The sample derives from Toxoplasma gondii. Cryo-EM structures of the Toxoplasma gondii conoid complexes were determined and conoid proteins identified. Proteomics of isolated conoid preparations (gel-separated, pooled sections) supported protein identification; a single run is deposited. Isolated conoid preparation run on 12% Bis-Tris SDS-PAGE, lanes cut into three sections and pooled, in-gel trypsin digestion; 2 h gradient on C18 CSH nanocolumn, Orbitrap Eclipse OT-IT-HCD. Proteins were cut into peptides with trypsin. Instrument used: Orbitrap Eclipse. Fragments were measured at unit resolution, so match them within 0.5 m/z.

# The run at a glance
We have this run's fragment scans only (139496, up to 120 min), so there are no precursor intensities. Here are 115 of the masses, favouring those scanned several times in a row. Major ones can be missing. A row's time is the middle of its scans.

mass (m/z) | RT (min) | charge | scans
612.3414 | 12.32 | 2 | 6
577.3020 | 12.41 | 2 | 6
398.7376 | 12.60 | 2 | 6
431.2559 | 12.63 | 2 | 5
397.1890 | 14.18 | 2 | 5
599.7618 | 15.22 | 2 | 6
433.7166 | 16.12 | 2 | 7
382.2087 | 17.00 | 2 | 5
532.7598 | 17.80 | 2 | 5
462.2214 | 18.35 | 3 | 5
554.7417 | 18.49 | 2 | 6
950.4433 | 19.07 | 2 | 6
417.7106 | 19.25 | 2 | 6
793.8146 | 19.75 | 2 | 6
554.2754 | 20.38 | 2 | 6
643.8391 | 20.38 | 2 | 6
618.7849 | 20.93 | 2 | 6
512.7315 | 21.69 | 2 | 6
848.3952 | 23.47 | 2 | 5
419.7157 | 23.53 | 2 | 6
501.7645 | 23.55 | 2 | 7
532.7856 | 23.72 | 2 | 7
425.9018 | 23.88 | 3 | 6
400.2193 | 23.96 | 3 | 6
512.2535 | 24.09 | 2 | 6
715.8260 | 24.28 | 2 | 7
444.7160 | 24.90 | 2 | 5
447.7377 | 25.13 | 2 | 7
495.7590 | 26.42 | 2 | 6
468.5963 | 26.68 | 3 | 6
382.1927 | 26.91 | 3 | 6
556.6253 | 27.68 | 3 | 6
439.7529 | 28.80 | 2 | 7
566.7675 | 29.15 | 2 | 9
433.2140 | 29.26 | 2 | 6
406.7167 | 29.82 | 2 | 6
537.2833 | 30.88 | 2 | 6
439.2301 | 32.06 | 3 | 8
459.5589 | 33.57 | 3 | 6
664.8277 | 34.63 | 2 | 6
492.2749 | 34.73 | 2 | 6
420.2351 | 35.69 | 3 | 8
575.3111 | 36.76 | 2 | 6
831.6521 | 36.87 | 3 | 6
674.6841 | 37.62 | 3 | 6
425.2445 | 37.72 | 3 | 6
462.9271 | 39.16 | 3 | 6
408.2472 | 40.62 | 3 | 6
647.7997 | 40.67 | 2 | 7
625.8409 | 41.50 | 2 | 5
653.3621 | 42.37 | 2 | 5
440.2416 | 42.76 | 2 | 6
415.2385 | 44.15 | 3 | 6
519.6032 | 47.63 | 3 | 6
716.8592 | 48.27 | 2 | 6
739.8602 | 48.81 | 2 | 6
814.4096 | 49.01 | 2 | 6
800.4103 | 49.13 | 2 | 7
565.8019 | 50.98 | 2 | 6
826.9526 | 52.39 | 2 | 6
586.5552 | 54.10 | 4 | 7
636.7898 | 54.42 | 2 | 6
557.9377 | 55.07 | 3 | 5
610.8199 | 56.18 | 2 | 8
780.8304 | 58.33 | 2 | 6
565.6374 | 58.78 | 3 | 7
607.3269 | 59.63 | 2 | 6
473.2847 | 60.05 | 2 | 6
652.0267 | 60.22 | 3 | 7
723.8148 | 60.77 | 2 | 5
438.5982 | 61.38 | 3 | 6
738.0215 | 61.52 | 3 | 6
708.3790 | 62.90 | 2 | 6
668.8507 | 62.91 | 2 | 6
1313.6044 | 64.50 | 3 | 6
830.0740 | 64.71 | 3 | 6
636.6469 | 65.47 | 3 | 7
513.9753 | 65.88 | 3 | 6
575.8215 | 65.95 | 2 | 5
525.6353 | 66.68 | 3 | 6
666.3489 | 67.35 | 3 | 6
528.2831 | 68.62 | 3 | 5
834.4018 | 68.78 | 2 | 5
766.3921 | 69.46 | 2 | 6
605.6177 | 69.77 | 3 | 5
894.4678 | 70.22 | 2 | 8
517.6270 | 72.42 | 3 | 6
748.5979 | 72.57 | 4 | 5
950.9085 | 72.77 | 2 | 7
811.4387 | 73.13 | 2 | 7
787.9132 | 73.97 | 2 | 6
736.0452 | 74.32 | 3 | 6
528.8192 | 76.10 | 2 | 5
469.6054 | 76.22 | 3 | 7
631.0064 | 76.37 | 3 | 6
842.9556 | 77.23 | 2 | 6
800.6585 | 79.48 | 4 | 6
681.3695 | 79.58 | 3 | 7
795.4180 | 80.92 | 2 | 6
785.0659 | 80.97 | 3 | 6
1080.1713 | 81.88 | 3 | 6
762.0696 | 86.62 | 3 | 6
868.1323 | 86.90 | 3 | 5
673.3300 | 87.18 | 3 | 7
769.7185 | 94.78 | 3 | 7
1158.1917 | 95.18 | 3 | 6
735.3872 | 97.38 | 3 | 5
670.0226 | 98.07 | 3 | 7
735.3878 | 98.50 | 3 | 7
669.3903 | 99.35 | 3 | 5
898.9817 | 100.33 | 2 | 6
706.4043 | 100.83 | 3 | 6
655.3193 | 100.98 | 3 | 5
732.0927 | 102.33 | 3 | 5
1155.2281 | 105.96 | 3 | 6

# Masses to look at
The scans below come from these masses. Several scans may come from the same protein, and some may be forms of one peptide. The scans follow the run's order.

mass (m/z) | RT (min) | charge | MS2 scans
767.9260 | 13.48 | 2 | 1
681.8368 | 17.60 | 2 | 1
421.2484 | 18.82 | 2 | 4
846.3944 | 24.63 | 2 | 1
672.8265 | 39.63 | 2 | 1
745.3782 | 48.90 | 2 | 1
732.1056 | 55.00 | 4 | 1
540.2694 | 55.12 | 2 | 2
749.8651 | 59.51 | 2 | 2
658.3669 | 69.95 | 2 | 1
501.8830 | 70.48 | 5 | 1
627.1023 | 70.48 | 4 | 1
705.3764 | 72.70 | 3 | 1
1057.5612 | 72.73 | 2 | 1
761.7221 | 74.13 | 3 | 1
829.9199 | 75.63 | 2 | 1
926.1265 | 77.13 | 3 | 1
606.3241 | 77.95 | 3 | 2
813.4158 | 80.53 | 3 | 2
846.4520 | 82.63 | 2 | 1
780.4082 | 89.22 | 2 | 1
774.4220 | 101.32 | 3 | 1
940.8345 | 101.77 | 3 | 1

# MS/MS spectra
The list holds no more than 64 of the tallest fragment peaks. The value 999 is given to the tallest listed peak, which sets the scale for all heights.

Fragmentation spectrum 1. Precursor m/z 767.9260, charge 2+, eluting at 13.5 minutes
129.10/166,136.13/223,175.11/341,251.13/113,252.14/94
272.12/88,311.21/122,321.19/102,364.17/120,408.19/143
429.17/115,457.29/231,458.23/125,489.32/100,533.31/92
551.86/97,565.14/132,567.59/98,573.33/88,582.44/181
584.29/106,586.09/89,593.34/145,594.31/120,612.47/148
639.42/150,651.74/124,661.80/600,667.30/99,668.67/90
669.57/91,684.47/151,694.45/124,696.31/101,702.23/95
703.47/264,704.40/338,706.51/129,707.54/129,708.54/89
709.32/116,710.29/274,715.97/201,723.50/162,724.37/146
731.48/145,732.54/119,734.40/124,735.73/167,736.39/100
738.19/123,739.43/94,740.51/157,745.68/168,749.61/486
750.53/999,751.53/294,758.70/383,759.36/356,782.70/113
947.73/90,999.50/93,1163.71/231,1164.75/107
Annotated peaks:
y1: 175.11
y10: 1163.71
b6: 582.44
precursor-18^2+: 758.70
y10 M+1: 1164.75
Shortlist: {"KTAAPIHTQNQAVR": 0.65}

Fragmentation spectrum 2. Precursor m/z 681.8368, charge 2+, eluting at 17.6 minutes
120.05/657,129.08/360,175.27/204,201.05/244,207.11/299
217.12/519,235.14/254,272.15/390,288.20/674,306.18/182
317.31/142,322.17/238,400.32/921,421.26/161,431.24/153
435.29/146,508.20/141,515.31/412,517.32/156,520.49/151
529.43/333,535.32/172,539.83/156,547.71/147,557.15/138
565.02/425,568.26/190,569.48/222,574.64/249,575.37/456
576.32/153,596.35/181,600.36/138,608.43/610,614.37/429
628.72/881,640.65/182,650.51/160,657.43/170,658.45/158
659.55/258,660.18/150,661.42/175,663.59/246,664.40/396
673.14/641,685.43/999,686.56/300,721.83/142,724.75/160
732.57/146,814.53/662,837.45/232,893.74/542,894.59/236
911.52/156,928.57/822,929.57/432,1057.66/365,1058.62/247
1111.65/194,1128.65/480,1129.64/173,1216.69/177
Annotated peaks:
y1: 175.27
y2: 272.15
y3: 400.32
y4: 515.31
y5: 614.37
y6: 685.43
y7: 814.53
y8: 928.57
y9: 1057.66
y9^2+: 529.43
y10: 1128.65
y10^2+: 565.02
y11^2+: 608.43
b2: 235.14
b3: 306.18
b4: 435.29
y5-18: 596.35
y8-17: 911.52
y9-18^2+: 520.49
b2-18: 217.12
b3-18: 288.20
a2: 207.11
precursor-18^2+: 673.14
y6 M+1: 686.56
y8 M+1: 929.57
y9 M+1: 1058.62
y10 M+1: 1129.64
Shortlist: {"FSAENEAVDKPR": 0.99}

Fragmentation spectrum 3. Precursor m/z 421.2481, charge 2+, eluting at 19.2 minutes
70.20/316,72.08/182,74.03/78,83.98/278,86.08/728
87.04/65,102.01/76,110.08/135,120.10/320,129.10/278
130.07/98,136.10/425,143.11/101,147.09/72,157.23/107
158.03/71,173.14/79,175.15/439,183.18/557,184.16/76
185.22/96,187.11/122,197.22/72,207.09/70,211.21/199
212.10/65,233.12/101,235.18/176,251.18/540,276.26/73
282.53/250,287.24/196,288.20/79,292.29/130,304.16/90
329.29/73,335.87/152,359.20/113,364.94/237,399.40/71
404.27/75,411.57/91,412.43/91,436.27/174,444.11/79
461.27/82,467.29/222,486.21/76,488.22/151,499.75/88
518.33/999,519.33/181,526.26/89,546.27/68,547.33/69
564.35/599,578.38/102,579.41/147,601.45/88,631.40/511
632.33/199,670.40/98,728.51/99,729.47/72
Annotated peaks:
y1: 175.15
y4: 404.27
y5: 461.27
y6: 518.33
y7: 631.40
y8: 728.51
y8^2+: 364.94
b2: 211.21
y1-18: 157.23
y3-18: 329.29
b7-18: 578.38
a2: 183.18
precursor-18^2+: 412.43
Imm-P: 70.20
y6 M+1: 519.33
y7 M+1: 632.33
Shortlist: {"LPLGGGTAR": 0.99}

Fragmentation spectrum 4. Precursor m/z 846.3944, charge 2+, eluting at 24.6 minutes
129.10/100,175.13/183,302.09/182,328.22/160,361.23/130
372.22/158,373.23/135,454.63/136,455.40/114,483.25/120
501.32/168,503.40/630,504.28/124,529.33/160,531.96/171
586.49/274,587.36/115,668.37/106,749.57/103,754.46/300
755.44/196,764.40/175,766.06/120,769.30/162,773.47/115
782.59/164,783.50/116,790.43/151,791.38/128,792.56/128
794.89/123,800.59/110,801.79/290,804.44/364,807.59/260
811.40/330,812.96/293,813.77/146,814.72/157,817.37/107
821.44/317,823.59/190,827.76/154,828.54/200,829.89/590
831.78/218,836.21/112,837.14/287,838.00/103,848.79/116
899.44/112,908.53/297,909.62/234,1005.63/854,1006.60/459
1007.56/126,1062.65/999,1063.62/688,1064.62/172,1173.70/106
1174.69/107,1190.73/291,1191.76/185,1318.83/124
Annotated peaks: nothing assigned
Shortlist: no confident match

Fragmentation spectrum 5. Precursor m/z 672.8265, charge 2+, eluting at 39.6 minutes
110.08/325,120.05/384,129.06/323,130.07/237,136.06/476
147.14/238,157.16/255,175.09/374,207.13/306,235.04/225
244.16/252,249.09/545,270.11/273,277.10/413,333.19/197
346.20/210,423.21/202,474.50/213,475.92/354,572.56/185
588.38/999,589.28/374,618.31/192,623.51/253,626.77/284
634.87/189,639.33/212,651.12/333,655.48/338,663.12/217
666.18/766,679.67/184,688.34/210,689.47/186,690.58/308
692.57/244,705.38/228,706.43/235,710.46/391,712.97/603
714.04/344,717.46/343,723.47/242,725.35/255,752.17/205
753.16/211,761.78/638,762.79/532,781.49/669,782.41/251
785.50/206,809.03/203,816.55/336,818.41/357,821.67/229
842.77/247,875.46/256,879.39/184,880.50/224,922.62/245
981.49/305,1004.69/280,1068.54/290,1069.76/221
Annotated peaks:
y1: 175.09
y3: 423.21
y6: 710.46
y7: 781.49
y8: 880.50
y9: 981.49
y10: 1068.54
b2: 277.10
y1-18: 157.16
b3-18: 346.20
a2: 249.09
y7 M+1: 782.41
Shortlist: {"FESTVASSITM(+15.99)R": 0.99}

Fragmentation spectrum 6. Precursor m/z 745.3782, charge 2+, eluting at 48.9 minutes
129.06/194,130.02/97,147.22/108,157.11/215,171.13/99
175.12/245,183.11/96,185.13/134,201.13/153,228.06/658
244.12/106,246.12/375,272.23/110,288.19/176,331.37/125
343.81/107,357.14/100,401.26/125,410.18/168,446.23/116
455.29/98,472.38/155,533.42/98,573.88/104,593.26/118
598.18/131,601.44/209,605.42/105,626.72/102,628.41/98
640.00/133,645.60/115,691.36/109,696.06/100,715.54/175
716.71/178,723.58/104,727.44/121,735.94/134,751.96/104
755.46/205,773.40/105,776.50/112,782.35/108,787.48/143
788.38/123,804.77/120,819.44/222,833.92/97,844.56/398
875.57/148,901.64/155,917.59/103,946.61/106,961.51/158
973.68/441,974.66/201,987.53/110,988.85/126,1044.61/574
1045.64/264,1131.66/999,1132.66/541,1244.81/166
Annotated peaks:
y2: 288.19
y3: 401.26
y4: 472.38
y5: 601.44
y6: 715.54
y7: 844.56
y8: 973.68
y9: 1044.61
y10: 1131.66
y11: 1244.81
b3: 246.12
b5: 446.23
b2-18: 157.11
b7-18: 628.41
a2: 147.22
b2 or y1: 175.12
y8 M+1: 974.66
y9 M+1: 1045.64
y10 M+1: 1132.66
Shortlist: {"SSALSAEENEALIR": 0.99}

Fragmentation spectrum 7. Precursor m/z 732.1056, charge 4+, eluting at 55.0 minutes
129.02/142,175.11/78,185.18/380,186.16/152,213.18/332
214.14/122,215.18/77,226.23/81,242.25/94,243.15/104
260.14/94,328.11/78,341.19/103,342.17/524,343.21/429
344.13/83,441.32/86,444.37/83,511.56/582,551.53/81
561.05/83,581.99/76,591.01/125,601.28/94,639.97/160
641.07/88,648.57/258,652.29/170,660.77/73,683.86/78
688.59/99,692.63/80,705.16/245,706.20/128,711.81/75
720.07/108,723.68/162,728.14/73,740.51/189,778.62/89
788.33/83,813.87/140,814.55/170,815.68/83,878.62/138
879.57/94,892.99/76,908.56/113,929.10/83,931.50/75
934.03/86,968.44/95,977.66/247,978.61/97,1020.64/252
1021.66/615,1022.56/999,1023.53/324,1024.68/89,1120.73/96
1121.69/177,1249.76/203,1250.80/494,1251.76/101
Annotated peaks:
y1: 175.11
y7: 778.62
y11^2+: 591.01
y12^2+: 648.57
y13^2+: 705.16
y14^2+: 740.51
y15^2+: 813.87
y16^2+: 878.62
y17^2+: 929.10
y18^2+: 977.66
y18^3+: 652.29
b3: 260.14
b6: 601.28
b14^2+: 723.68
b4-18: 341.19
Shortlist: {"SATVNQGEGQPTEFAIDATDDGHKLAPR": 0.90}

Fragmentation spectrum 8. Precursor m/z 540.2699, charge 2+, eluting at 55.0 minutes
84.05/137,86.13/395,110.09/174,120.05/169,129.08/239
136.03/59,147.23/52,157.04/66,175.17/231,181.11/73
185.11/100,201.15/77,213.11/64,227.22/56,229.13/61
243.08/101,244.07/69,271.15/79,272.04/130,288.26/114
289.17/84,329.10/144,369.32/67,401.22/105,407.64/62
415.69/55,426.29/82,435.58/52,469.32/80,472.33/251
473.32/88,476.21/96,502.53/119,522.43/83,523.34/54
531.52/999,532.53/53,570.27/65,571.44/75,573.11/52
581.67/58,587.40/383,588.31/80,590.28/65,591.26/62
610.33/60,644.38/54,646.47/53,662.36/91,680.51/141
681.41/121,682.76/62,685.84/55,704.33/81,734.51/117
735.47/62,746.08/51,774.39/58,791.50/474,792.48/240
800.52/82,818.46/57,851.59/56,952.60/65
Annotated peaks:
y1: 175.17
y2: 288.26
y3: 401.22
y4: 472.33
y5: 587.40
y6: 734.51
y7: 791.50
b2: 289.17
b2-18: 271.15
b2-17: 272.04
b3-17: 329.10
b5-18: 590.28
b6-17: 662.36
b4-17 or y8^2+: 476.21
precursor-18^2+: 531.52
Imm-L/I: 86.13
Imm-F: 120.05
y4 M+1: 473.32
y5 M+1: 588.31
y6 M+1: 735.47
Shortlist: {"QC(+57.02)GFDAILR": 0.99}

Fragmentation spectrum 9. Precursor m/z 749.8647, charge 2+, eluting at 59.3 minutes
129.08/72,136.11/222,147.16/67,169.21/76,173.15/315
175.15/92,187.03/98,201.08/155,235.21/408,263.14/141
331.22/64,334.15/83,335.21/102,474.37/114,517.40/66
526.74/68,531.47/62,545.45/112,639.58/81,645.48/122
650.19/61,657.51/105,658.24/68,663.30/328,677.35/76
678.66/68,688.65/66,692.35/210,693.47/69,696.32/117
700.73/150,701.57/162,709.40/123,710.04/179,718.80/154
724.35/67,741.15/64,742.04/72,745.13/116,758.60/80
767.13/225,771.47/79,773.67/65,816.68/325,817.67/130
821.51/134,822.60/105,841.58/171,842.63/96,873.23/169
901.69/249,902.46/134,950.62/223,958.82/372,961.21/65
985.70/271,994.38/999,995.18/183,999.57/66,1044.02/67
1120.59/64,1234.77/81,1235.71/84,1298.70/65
Annotated peaks:
y1: 175.15
y4: 474.37
y5: 545.45
y6: 692.35
y7: 821.51
y8: 950.62
y11: 1298.70
b2: 201.08
a2: 173.15
y6 M+1: 693.47
Shortlist: {"TVNSM(+15.99)EEFASLVR": 0.90}

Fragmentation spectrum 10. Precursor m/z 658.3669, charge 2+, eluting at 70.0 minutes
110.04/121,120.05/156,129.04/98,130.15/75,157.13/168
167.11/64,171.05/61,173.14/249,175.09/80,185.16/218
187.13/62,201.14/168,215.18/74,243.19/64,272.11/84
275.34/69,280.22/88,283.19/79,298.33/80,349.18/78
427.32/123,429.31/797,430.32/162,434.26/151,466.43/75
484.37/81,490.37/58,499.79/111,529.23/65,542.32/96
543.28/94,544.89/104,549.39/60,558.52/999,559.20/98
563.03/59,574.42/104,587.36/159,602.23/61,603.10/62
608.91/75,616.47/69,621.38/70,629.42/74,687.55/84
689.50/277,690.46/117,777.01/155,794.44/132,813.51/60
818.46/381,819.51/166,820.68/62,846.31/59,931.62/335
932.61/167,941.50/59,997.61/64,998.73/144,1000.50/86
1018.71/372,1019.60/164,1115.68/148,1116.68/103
Annotated peaks:
y2: 275.34
y4: 429.31
y5: 542.32
y6: 689.50
y7: 818.46
y8: 931.62
y8^2+: 466.43
y9: 1018.71
y10: 1115.68
y10^2+: 558.52
b2: 201.14
b3: 298.33
y10-18^2+: 549.39
b3-18: 280.22
a2: 173.14
Imm-F: 120.05
y4 M+1: 430.32
y6 M+1: 690.46
y7 M+1: 819.51
y8 M+1: 932.61
y9 M+1: 1019.60
y10 M+1: 1116.68
Shortlist: {"LSPSLEFLPGQK": 0.99}

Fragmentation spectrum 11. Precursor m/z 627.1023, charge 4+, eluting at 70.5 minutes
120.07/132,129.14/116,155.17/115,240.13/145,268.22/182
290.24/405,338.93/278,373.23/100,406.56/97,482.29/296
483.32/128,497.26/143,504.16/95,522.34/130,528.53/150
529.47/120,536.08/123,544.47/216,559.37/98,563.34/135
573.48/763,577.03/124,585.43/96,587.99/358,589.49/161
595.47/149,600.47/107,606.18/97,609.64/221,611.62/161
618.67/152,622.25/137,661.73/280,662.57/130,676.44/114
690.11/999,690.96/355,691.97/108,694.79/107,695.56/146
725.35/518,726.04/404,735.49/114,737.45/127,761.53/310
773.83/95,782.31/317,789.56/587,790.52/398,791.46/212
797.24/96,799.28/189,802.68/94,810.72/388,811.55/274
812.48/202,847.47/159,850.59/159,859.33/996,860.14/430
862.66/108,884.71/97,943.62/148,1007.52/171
Annotated peaks:
y7: 737.45
y10^2+: 544.47
y11^2+: 587.99
y12^2+: 661.73
y13^2+: 690.11
y14^2+: 725.35
y15^2+: 782.31
y16^2+: 810.72
y17^2+: 859.33
y17^3+: 573.48
b4: 482.29
b5^2+: 290.24
b6: 676.44
b6^2+: 338.93
b7: 789.56
b9: 943.62
Imm-F: 120.07
b4 M+1: 483.32
Shortlist: {"DRPLPPLPGLAGFSPPRPHVGTAR": 0.99}

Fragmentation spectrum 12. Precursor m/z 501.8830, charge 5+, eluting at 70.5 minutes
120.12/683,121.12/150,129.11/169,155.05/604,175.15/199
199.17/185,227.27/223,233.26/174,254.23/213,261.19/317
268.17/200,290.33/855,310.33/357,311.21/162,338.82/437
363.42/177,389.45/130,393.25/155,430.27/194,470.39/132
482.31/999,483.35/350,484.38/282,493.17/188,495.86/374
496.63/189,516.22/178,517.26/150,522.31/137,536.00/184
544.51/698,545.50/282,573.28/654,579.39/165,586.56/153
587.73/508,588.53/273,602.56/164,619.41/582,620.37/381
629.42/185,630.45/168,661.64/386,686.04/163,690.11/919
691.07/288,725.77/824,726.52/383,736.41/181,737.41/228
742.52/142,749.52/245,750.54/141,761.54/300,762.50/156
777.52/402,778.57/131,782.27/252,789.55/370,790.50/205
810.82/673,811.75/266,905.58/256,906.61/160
The same neutral mass as scan 11, at another charge and at about the same time. The peaks in common include that scan's y7, y10^2+, y12^2+, y13^2+, y14^2+, y15^2+, y16^2+ and y17^3+.
Annotated peaks:
y1: 175.15
y7: 737.41
y9^2+: 495.86
y10^2+: 544.51
y12^2+: 661.64
y13^2+: 690.11
y14^2+: 725.77
y15^2+: 782.27
y16^2+: 810.82
y17^3+: 573.28
b4: 482.31
b5: 579.39
b5^2+: 290.33
b6^2+: 338.82
b7: 789.55
b15-18^2+: 749.52
Imm-F: 120.12
b4 M+1: 483.35
b7 M+1: 790.50
Shortlist: {"DRPLPPLPGLAGFSPPRPHVGTAR": 0.99}

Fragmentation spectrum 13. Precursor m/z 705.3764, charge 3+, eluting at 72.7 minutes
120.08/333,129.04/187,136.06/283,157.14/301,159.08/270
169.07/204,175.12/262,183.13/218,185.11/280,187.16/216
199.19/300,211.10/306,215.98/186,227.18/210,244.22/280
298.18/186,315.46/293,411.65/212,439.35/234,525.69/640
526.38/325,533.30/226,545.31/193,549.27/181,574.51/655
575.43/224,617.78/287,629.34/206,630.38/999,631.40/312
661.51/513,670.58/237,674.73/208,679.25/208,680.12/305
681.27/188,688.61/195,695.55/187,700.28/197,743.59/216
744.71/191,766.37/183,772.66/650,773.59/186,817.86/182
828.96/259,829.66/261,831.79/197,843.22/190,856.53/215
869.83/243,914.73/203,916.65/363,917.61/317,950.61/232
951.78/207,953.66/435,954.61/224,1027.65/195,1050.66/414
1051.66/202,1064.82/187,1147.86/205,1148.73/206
Annotated peaks:
y1: 175.12
y5: 533.30
y8: 856.53
y9: 953.66
y10: 1050.66
y10^2+: 525.69
y11^2+: 574.51
y12^2+: 617.78
b2: 227.18
b3: 298.18
y1-18: 157.14
y2-18: 244.22
a2: 199.19
y6 or b7: 630.38
Imm-Y: 136.06
y9 M+1: 954.61
y10 M+1: 1051.66
Shortlist: {"LLASASSSYSPPPLLPSSPSR": 0.99}

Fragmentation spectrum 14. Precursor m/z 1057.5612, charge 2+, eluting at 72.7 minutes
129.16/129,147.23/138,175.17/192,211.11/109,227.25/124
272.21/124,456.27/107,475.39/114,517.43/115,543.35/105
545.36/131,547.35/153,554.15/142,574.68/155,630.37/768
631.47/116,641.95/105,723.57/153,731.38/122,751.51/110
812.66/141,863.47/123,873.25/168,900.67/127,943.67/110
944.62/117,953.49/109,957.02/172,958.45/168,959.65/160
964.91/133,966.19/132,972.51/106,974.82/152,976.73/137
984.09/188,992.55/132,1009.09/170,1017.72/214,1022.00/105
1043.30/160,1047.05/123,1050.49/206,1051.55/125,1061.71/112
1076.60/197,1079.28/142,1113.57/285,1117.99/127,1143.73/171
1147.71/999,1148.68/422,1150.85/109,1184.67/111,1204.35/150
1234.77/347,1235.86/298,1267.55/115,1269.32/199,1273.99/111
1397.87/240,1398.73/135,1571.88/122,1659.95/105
Same neutral mass as scan 13, at another charge and at about the same time. The peaks in common include scan 13's b2, y1, y9 and y10.
Annotated peaks:
y1: 175.17
y9: 953.49
y10: 1050.49
y11: 1147.71
y12: 1234.77
y13: 1397.87
y15: 1571.88
y19^2+: 944.62
b2: 227.25
b5: 456.27
b6: 543.35
y6 or b7: 630.37
y10 M+1: 1051.55
y11 M+1: 1148.68
y12 M+1: 1235.86
y13 M+1: 1398.73
Shortlist: {"LLASASSSYSPPPLLPSSPSR": 0.99}

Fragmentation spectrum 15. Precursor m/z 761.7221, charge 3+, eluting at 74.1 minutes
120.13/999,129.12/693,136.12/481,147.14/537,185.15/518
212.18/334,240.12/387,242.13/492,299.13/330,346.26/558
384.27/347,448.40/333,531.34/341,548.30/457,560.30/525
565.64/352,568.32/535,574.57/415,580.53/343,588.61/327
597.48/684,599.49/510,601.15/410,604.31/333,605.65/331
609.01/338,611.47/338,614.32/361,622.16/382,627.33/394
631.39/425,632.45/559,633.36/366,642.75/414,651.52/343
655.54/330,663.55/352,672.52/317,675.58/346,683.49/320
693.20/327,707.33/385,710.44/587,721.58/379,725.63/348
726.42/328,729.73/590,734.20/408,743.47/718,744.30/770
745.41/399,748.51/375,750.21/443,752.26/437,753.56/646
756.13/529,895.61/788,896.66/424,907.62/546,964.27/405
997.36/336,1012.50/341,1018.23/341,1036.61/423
Annotated peaks:
y1: 147.14
y3: 346.26
y5: 560.30
y6: 631.39
y8: 907.62
y9: 1036.61
b5: 597.48
b6: 710.44
b8: 895.61
b8^2+: 448.40
a1 or y1-18: 129.12
Imm-F: 120.13
b8 M+1: 896.66
Shortlist: {"RTPIEIGQFGFEM(+15.99)EATIAQK at M+1": 0.99}

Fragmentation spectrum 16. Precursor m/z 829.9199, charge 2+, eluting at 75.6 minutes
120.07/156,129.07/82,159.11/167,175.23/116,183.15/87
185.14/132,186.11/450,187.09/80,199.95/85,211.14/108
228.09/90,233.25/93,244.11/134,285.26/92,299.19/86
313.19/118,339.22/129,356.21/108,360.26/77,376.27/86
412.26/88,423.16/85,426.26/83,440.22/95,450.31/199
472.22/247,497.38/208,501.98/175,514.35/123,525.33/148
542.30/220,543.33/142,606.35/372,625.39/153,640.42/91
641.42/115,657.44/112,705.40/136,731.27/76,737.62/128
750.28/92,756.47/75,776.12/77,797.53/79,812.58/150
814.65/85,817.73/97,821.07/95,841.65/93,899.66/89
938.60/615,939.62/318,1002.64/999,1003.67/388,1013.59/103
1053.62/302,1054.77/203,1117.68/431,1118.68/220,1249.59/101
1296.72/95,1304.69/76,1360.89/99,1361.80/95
Annotated peaks:
y1: 175.23
y4: 450.31
y6: 606.35
y7: 705.40
y10: 1002.64
y10^2+: 501.98
y11: 1117.68
y14^2+: 737.62
b2: 186.11
b3: 299.19
b4: 356.21
b5: 542.30
b6: 657.44
b10: 1053.62
y3-17: 376.27
b4-17: 339.22
b5-17: 525.33
b6-17: 640.42
b13-17: 1249.59
a5: 514.35
precursor-18^2+: 821.07
Imm-W: 159.11
y10 M+1: 1003.67
b10 M+1: 1054.77
y11 M+1: 1118.68
Shortlist: {"ANLGWDPSLVGVGM(+15.99)AR": 0.99}

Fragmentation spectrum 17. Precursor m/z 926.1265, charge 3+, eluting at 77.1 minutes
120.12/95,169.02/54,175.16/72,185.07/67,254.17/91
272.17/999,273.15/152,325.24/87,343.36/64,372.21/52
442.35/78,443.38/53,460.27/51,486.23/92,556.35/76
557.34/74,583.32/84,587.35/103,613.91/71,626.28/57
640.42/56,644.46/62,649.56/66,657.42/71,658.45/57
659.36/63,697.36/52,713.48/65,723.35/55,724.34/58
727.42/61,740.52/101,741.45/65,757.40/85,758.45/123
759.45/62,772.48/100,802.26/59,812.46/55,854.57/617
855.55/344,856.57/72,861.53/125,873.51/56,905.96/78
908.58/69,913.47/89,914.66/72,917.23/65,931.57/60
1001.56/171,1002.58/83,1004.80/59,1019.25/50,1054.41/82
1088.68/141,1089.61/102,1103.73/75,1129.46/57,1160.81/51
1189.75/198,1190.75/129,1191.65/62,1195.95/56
Annotated peaks:
y1: 175.16
y4: 486.23
y5: 587.35
y7: 757.40
y8: 854.57
y9: 1001.56
y10: 1088.68
y11: 1189.75
b2: 185.07
b4: 343.36
b5: 442.35
b6: 556.35
b7: 657.42
b8: 758.45
b4-18: 325.24
b7-17: 640.42
b3-18 or y2-18: 254.17
y2 or b3: 272.17
b8-18 or y7-17: 740.52
Imm-F: 120.12
b8 M+1: 759.45
y9 M+1: 1002.58
y10 M+1: 1089.61
y11 M+1: 1190.75
Shortlist: {"ALSAVNTTPSGEDASSVTSFPAVTVDPR": 0.99}

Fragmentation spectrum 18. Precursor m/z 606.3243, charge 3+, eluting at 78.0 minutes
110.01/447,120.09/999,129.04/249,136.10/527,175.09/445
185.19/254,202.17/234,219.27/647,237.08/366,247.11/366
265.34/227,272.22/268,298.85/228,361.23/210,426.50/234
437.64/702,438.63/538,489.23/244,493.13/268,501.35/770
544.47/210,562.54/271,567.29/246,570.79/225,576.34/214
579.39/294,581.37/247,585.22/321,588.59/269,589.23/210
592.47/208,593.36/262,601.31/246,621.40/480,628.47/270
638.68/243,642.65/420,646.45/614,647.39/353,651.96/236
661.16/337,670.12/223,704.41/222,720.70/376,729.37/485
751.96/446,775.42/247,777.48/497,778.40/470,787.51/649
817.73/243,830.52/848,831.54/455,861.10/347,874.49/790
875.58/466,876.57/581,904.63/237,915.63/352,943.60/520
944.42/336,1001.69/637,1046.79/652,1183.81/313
Annotated peaks:
y1: 175.09
y3^2+: 219.27
y5: 621.40
y7: 777.48
y8: 874.49
y8^2+: 437.64
b4: 501.35
b7: 830.52
b8: 943.60
y2-18: 272.22
Imm-F: 120.09
b7 M+1: 831.54
y8 M+1: 875.58
b8 M+1: 944.42
Shortlist: {"TRENSLELPGVAIFDR": 0.95}

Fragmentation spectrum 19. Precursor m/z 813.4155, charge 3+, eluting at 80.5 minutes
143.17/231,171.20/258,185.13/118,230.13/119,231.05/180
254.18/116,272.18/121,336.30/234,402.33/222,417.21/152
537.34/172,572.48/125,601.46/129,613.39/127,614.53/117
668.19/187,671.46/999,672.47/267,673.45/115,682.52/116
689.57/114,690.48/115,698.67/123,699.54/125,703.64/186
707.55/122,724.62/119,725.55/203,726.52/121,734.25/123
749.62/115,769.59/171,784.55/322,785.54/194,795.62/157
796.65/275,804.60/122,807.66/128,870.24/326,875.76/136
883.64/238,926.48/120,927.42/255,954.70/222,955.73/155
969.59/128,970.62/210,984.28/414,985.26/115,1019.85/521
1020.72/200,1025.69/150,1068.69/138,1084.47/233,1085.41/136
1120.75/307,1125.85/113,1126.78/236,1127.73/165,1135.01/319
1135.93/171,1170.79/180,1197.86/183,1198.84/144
Annotated peaks:
y4: 402.33
y7: 671.46
y7^2+: 336.30
y8: 784.55
y9: 883.64
y10: 954.70
y11: 1025.69
y12: 1126.78
y13: 1197.86
y14^2+: 668.19
y15^2+: 703.64
y17^2+: 796.65
y18^2+: 870.24
y19^2+: 926.48
y20^2+: 984.28
y21^2+: 1019.85
y22^2+: 1084.47
y23^2+: 1135.01
b2: 171.20
b14^2+: 707.55
b14-18^2+: 698.67
b16-18^2+: 769.59
b18-18^2+: 875.76
a2: 143.17
precursor-18^3+: 807.66
y7 M+1: 672.47
y8 M+1: 785.54
y10 M+1: 955.73
y12 M+1: 1127.73
y13 M+1: 1198.84
Shortlist: {"VATEADLFADAHATAAVLPGDGGIR": 0.99}

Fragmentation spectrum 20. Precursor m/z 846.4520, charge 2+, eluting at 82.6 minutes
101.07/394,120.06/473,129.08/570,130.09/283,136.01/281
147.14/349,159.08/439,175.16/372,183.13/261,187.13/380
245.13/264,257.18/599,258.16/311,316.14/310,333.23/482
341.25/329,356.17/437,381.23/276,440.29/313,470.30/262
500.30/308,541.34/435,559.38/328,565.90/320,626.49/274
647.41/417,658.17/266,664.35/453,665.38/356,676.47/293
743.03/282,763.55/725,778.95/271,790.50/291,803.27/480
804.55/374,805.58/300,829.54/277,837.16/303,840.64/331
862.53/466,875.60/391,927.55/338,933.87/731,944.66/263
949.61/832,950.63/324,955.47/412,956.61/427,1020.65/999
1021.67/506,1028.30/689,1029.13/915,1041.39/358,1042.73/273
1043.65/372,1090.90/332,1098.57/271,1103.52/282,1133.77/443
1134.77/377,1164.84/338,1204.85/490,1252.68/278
Annotated peaks:
y1: 175.16
y3: 333.23
y6: 676.47
y7: 763.55
y8: 862.53
y9: 949.61
y10: 1020.65
y11: 1133.77
y12: 1204.85
b6: 559.38
y2-17: 245.13
b5-18: 470.30
b6-18: 541.34
Imm-F: 120.06
y9 M+1: 950.63
y10 M+1: 1021.67
y11 M+1: 1134.77
Shortlist: {"ETVSAALASVSPFVASR": 0.99}

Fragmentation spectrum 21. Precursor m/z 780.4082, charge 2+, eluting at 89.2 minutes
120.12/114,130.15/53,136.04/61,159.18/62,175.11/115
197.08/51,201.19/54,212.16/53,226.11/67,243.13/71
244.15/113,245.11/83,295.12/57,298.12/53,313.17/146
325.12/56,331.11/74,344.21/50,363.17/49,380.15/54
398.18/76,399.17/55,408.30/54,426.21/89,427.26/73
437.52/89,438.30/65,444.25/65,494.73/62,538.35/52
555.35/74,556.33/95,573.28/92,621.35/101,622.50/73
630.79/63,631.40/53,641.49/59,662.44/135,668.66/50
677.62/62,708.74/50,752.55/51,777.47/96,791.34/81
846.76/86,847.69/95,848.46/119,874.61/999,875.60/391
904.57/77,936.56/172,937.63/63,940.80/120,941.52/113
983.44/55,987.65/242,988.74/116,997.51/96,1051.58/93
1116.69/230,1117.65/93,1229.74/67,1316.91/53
Relative to scan 18, this peptide measures about 257.15 Da lighter. The peaks in common include scan 18's y1, y5, y7 and y8. Moved by the same mass: scan 18's b4 to 244.15 (b2 here), b7 to 573.28 (b5 here).
Annotated peaks:
y1: 175.11
y5: 621.35
y7: 777.47
y8: 874.61
y9: 987.65
y10: 1116.69
y11: 1229.74
y12: 1316.91
b2: 244.15
b3: 331.11
b4: 444.25
b5: 573.28
b2-18: 226.11
b3-18: 313.17
b4-18: 426.21
b5-18: 555.35
b5-17: 556.33
Imm-F: 120.12
y8 M+1: 875.60
y9 M+1: 988.74
y10 M+1: 1117.65
Shortlist: {"ENSLELPGVAIFDR": 0.99}

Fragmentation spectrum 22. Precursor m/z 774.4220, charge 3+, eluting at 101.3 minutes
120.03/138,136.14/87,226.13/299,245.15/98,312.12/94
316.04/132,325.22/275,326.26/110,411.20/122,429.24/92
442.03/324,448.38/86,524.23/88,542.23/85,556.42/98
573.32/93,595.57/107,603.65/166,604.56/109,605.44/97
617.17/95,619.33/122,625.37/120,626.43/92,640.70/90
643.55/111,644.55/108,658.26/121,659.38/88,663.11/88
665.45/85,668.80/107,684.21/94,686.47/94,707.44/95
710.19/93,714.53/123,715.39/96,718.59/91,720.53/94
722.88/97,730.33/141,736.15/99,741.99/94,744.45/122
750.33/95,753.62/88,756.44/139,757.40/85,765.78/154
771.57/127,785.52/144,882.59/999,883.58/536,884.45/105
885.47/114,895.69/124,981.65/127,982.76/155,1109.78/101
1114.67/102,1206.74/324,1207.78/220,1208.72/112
Annotated peaks:
y5: 556.42
y7: 714.53
y8: 785.52
y9: 882.59
y9^2+: 442.03
y10: 981.65
y11: 1109.78
y12: 1206.74
b3: 429.24
b7: 771.57
b10: 1114.67
b5-18 or y6-18: 625.37
y6 or b5: 643.55
Imm-F: 120.03
y9 M+1: 883.58
y12 M+1: 1207.78
Shortlist: {"EWLITGAPFVPQVPAASINGPR at M+1": 0.99}

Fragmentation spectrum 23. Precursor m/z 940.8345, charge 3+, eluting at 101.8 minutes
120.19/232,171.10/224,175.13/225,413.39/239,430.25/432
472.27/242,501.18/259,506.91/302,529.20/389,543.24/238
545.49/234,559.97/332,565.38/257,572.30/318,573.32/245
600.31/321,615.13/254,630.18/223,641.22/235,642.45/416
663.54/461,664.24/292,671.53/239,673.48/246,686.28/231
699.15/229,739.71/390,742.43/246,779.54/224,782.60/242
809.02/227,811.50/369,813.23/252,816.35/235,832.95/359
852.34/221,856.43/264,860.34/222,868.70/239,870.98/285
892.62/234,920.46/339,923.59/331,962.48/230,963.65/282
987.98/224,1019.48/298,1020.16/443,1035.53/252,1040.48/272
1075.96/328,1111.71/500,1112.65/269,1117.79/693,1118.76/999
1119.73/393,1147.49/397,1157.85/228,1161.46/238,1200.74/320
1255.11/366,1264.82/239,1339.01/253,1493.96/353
Annotated peaks:
y1: 175.13
y4: 472.27
y5: 543.24
y6: 642.45
y11: 1117.79
y12: 1264.82
y18^2+: 962.48
y19^2+: 1019.48
y20^2+: 1075.96
y24^2+: 1255.11
b2: 171.10
b6: 529.20
b7: 600.31
b8: 671.53
b13: 1200.74
b17^2+: 852.34
b21^2+: 1040.48
Imm-F: 120.19
Shortlist: {"VAAADTAAILSSELDQFPAAHVVALSPR": 0.99}

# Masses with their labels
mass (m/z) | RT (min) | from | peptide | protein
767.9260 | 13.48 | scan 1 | KTAAPIHTQNQAVR (uncertain) | Transmembrane protein (S8F2E2), if the peptide is right
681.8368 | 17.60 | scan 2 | FSAENEAVDKPR | Transmembrane protein (S8F2E2)
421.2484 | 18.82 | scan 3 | LPLGGGTAR | Apicoplast Toc75 (A0A0N9E2H0)
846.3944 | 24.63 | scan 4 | unlabelled | -
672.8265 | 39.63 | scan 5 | FESTVASSITM(+15.99)R | Transmembrane protein (S8F2E2)
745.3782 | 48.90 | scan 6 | SSALSAEENEALIR | Apicoplast Toc75 (A0A0N9E2H0)
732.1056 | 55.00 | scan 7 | SATVNQGEGQPTEFAIDATDDGHKLAPR | Transmembrane protein (S8F2E2)
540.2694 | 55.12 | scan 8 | QC(+57.02)GFDAILR | Transmembrane protein (S8F2E2)
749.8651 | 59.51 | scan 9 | TVNSM(+15.99)EEFASLVR | Transmembrane protein (S8F2E2)
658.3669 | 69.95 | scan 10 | LSPSLEFLPGQK | a variant or close relative of Apicoplast Toc75 (A0A0N9E2H0)
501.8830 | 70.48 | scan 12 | DRPLPPLPGLAGFSPPRPHVGTAR | Apicoplast Toc75 (A0A0N9E2H0)
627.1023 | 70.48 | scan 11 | DRPLPPLPGLAGFSPPRPHVGTAR | Apicoplast Toc75 (A0A0N9E2H0)
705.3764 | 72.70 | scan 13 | LLASASSSYSPPPLLPSSPSR | Apicoplast Toc75 (A0A0N9E2H0)
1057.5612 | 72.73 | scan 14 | LLASASSSYSPPPLLPSSPSR | Apicoplast Toc75 (A0A0N9E2H0)
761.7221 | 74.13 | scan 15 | RTPIEIGQFGFEM(+15.99)EATIAQK at M+1 | Transmembrane protein (S8F2E2)
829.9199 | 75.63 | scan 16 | ANLGWDPSLVGVGM(+15.99)AR | Transmembrane protein (S8F2E2)
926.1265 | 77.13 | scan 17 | ALSAVNTTPSGEDASSVTSFPAVTVDPR | Transmembrane protein (S8F2E2)
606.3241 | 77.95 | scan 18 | TRENSLELPGVAIFDR | Transmembrane protein (S8F2E2)
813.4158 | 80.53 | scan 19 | VATEADLFADAHATAAVLPGDGGIR | Apicoplast Toc75 (A0A0N9E2H0)
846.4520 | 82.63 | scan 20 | ETVSAALASVSPFVASR | Apicoplast Toc75 (A0A0N9E2H0)
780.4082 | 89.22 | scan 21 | ENSLELPGVAIFDR | Transmembrane protein (S8F2E2)
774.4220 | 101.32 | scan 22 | EWLITGAPFVPQVPAASINGPR at M+1 | Transmembrane protein (S8F2E2)
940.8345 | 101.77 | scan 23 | VAAADTAAILSSELDQFPAAHVVALSPR | Transmembrane protein (S8F2E2)

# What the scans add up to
- Scans 2, 5, 7, 8, 9, 15, 16, 17, 18, 21, 22 and 23: 12 peptides of Transmembrane protein (TGME49_233220, S8F2E2). These scans cover residues 111-138, 182-209, 286-297, 379-400, 558-566, 575-587, 713-724, 832-859, 883-902, 948-963 and 1087-1102 of its 1476 residues. Scan 1 may belong here too.
- Scans 3, 6, 10, 11, 12, 13, 14, 19 and 20: 7 peptides of Apicoplast Toc75 (A0A0N9E2H0) or of its close relatives.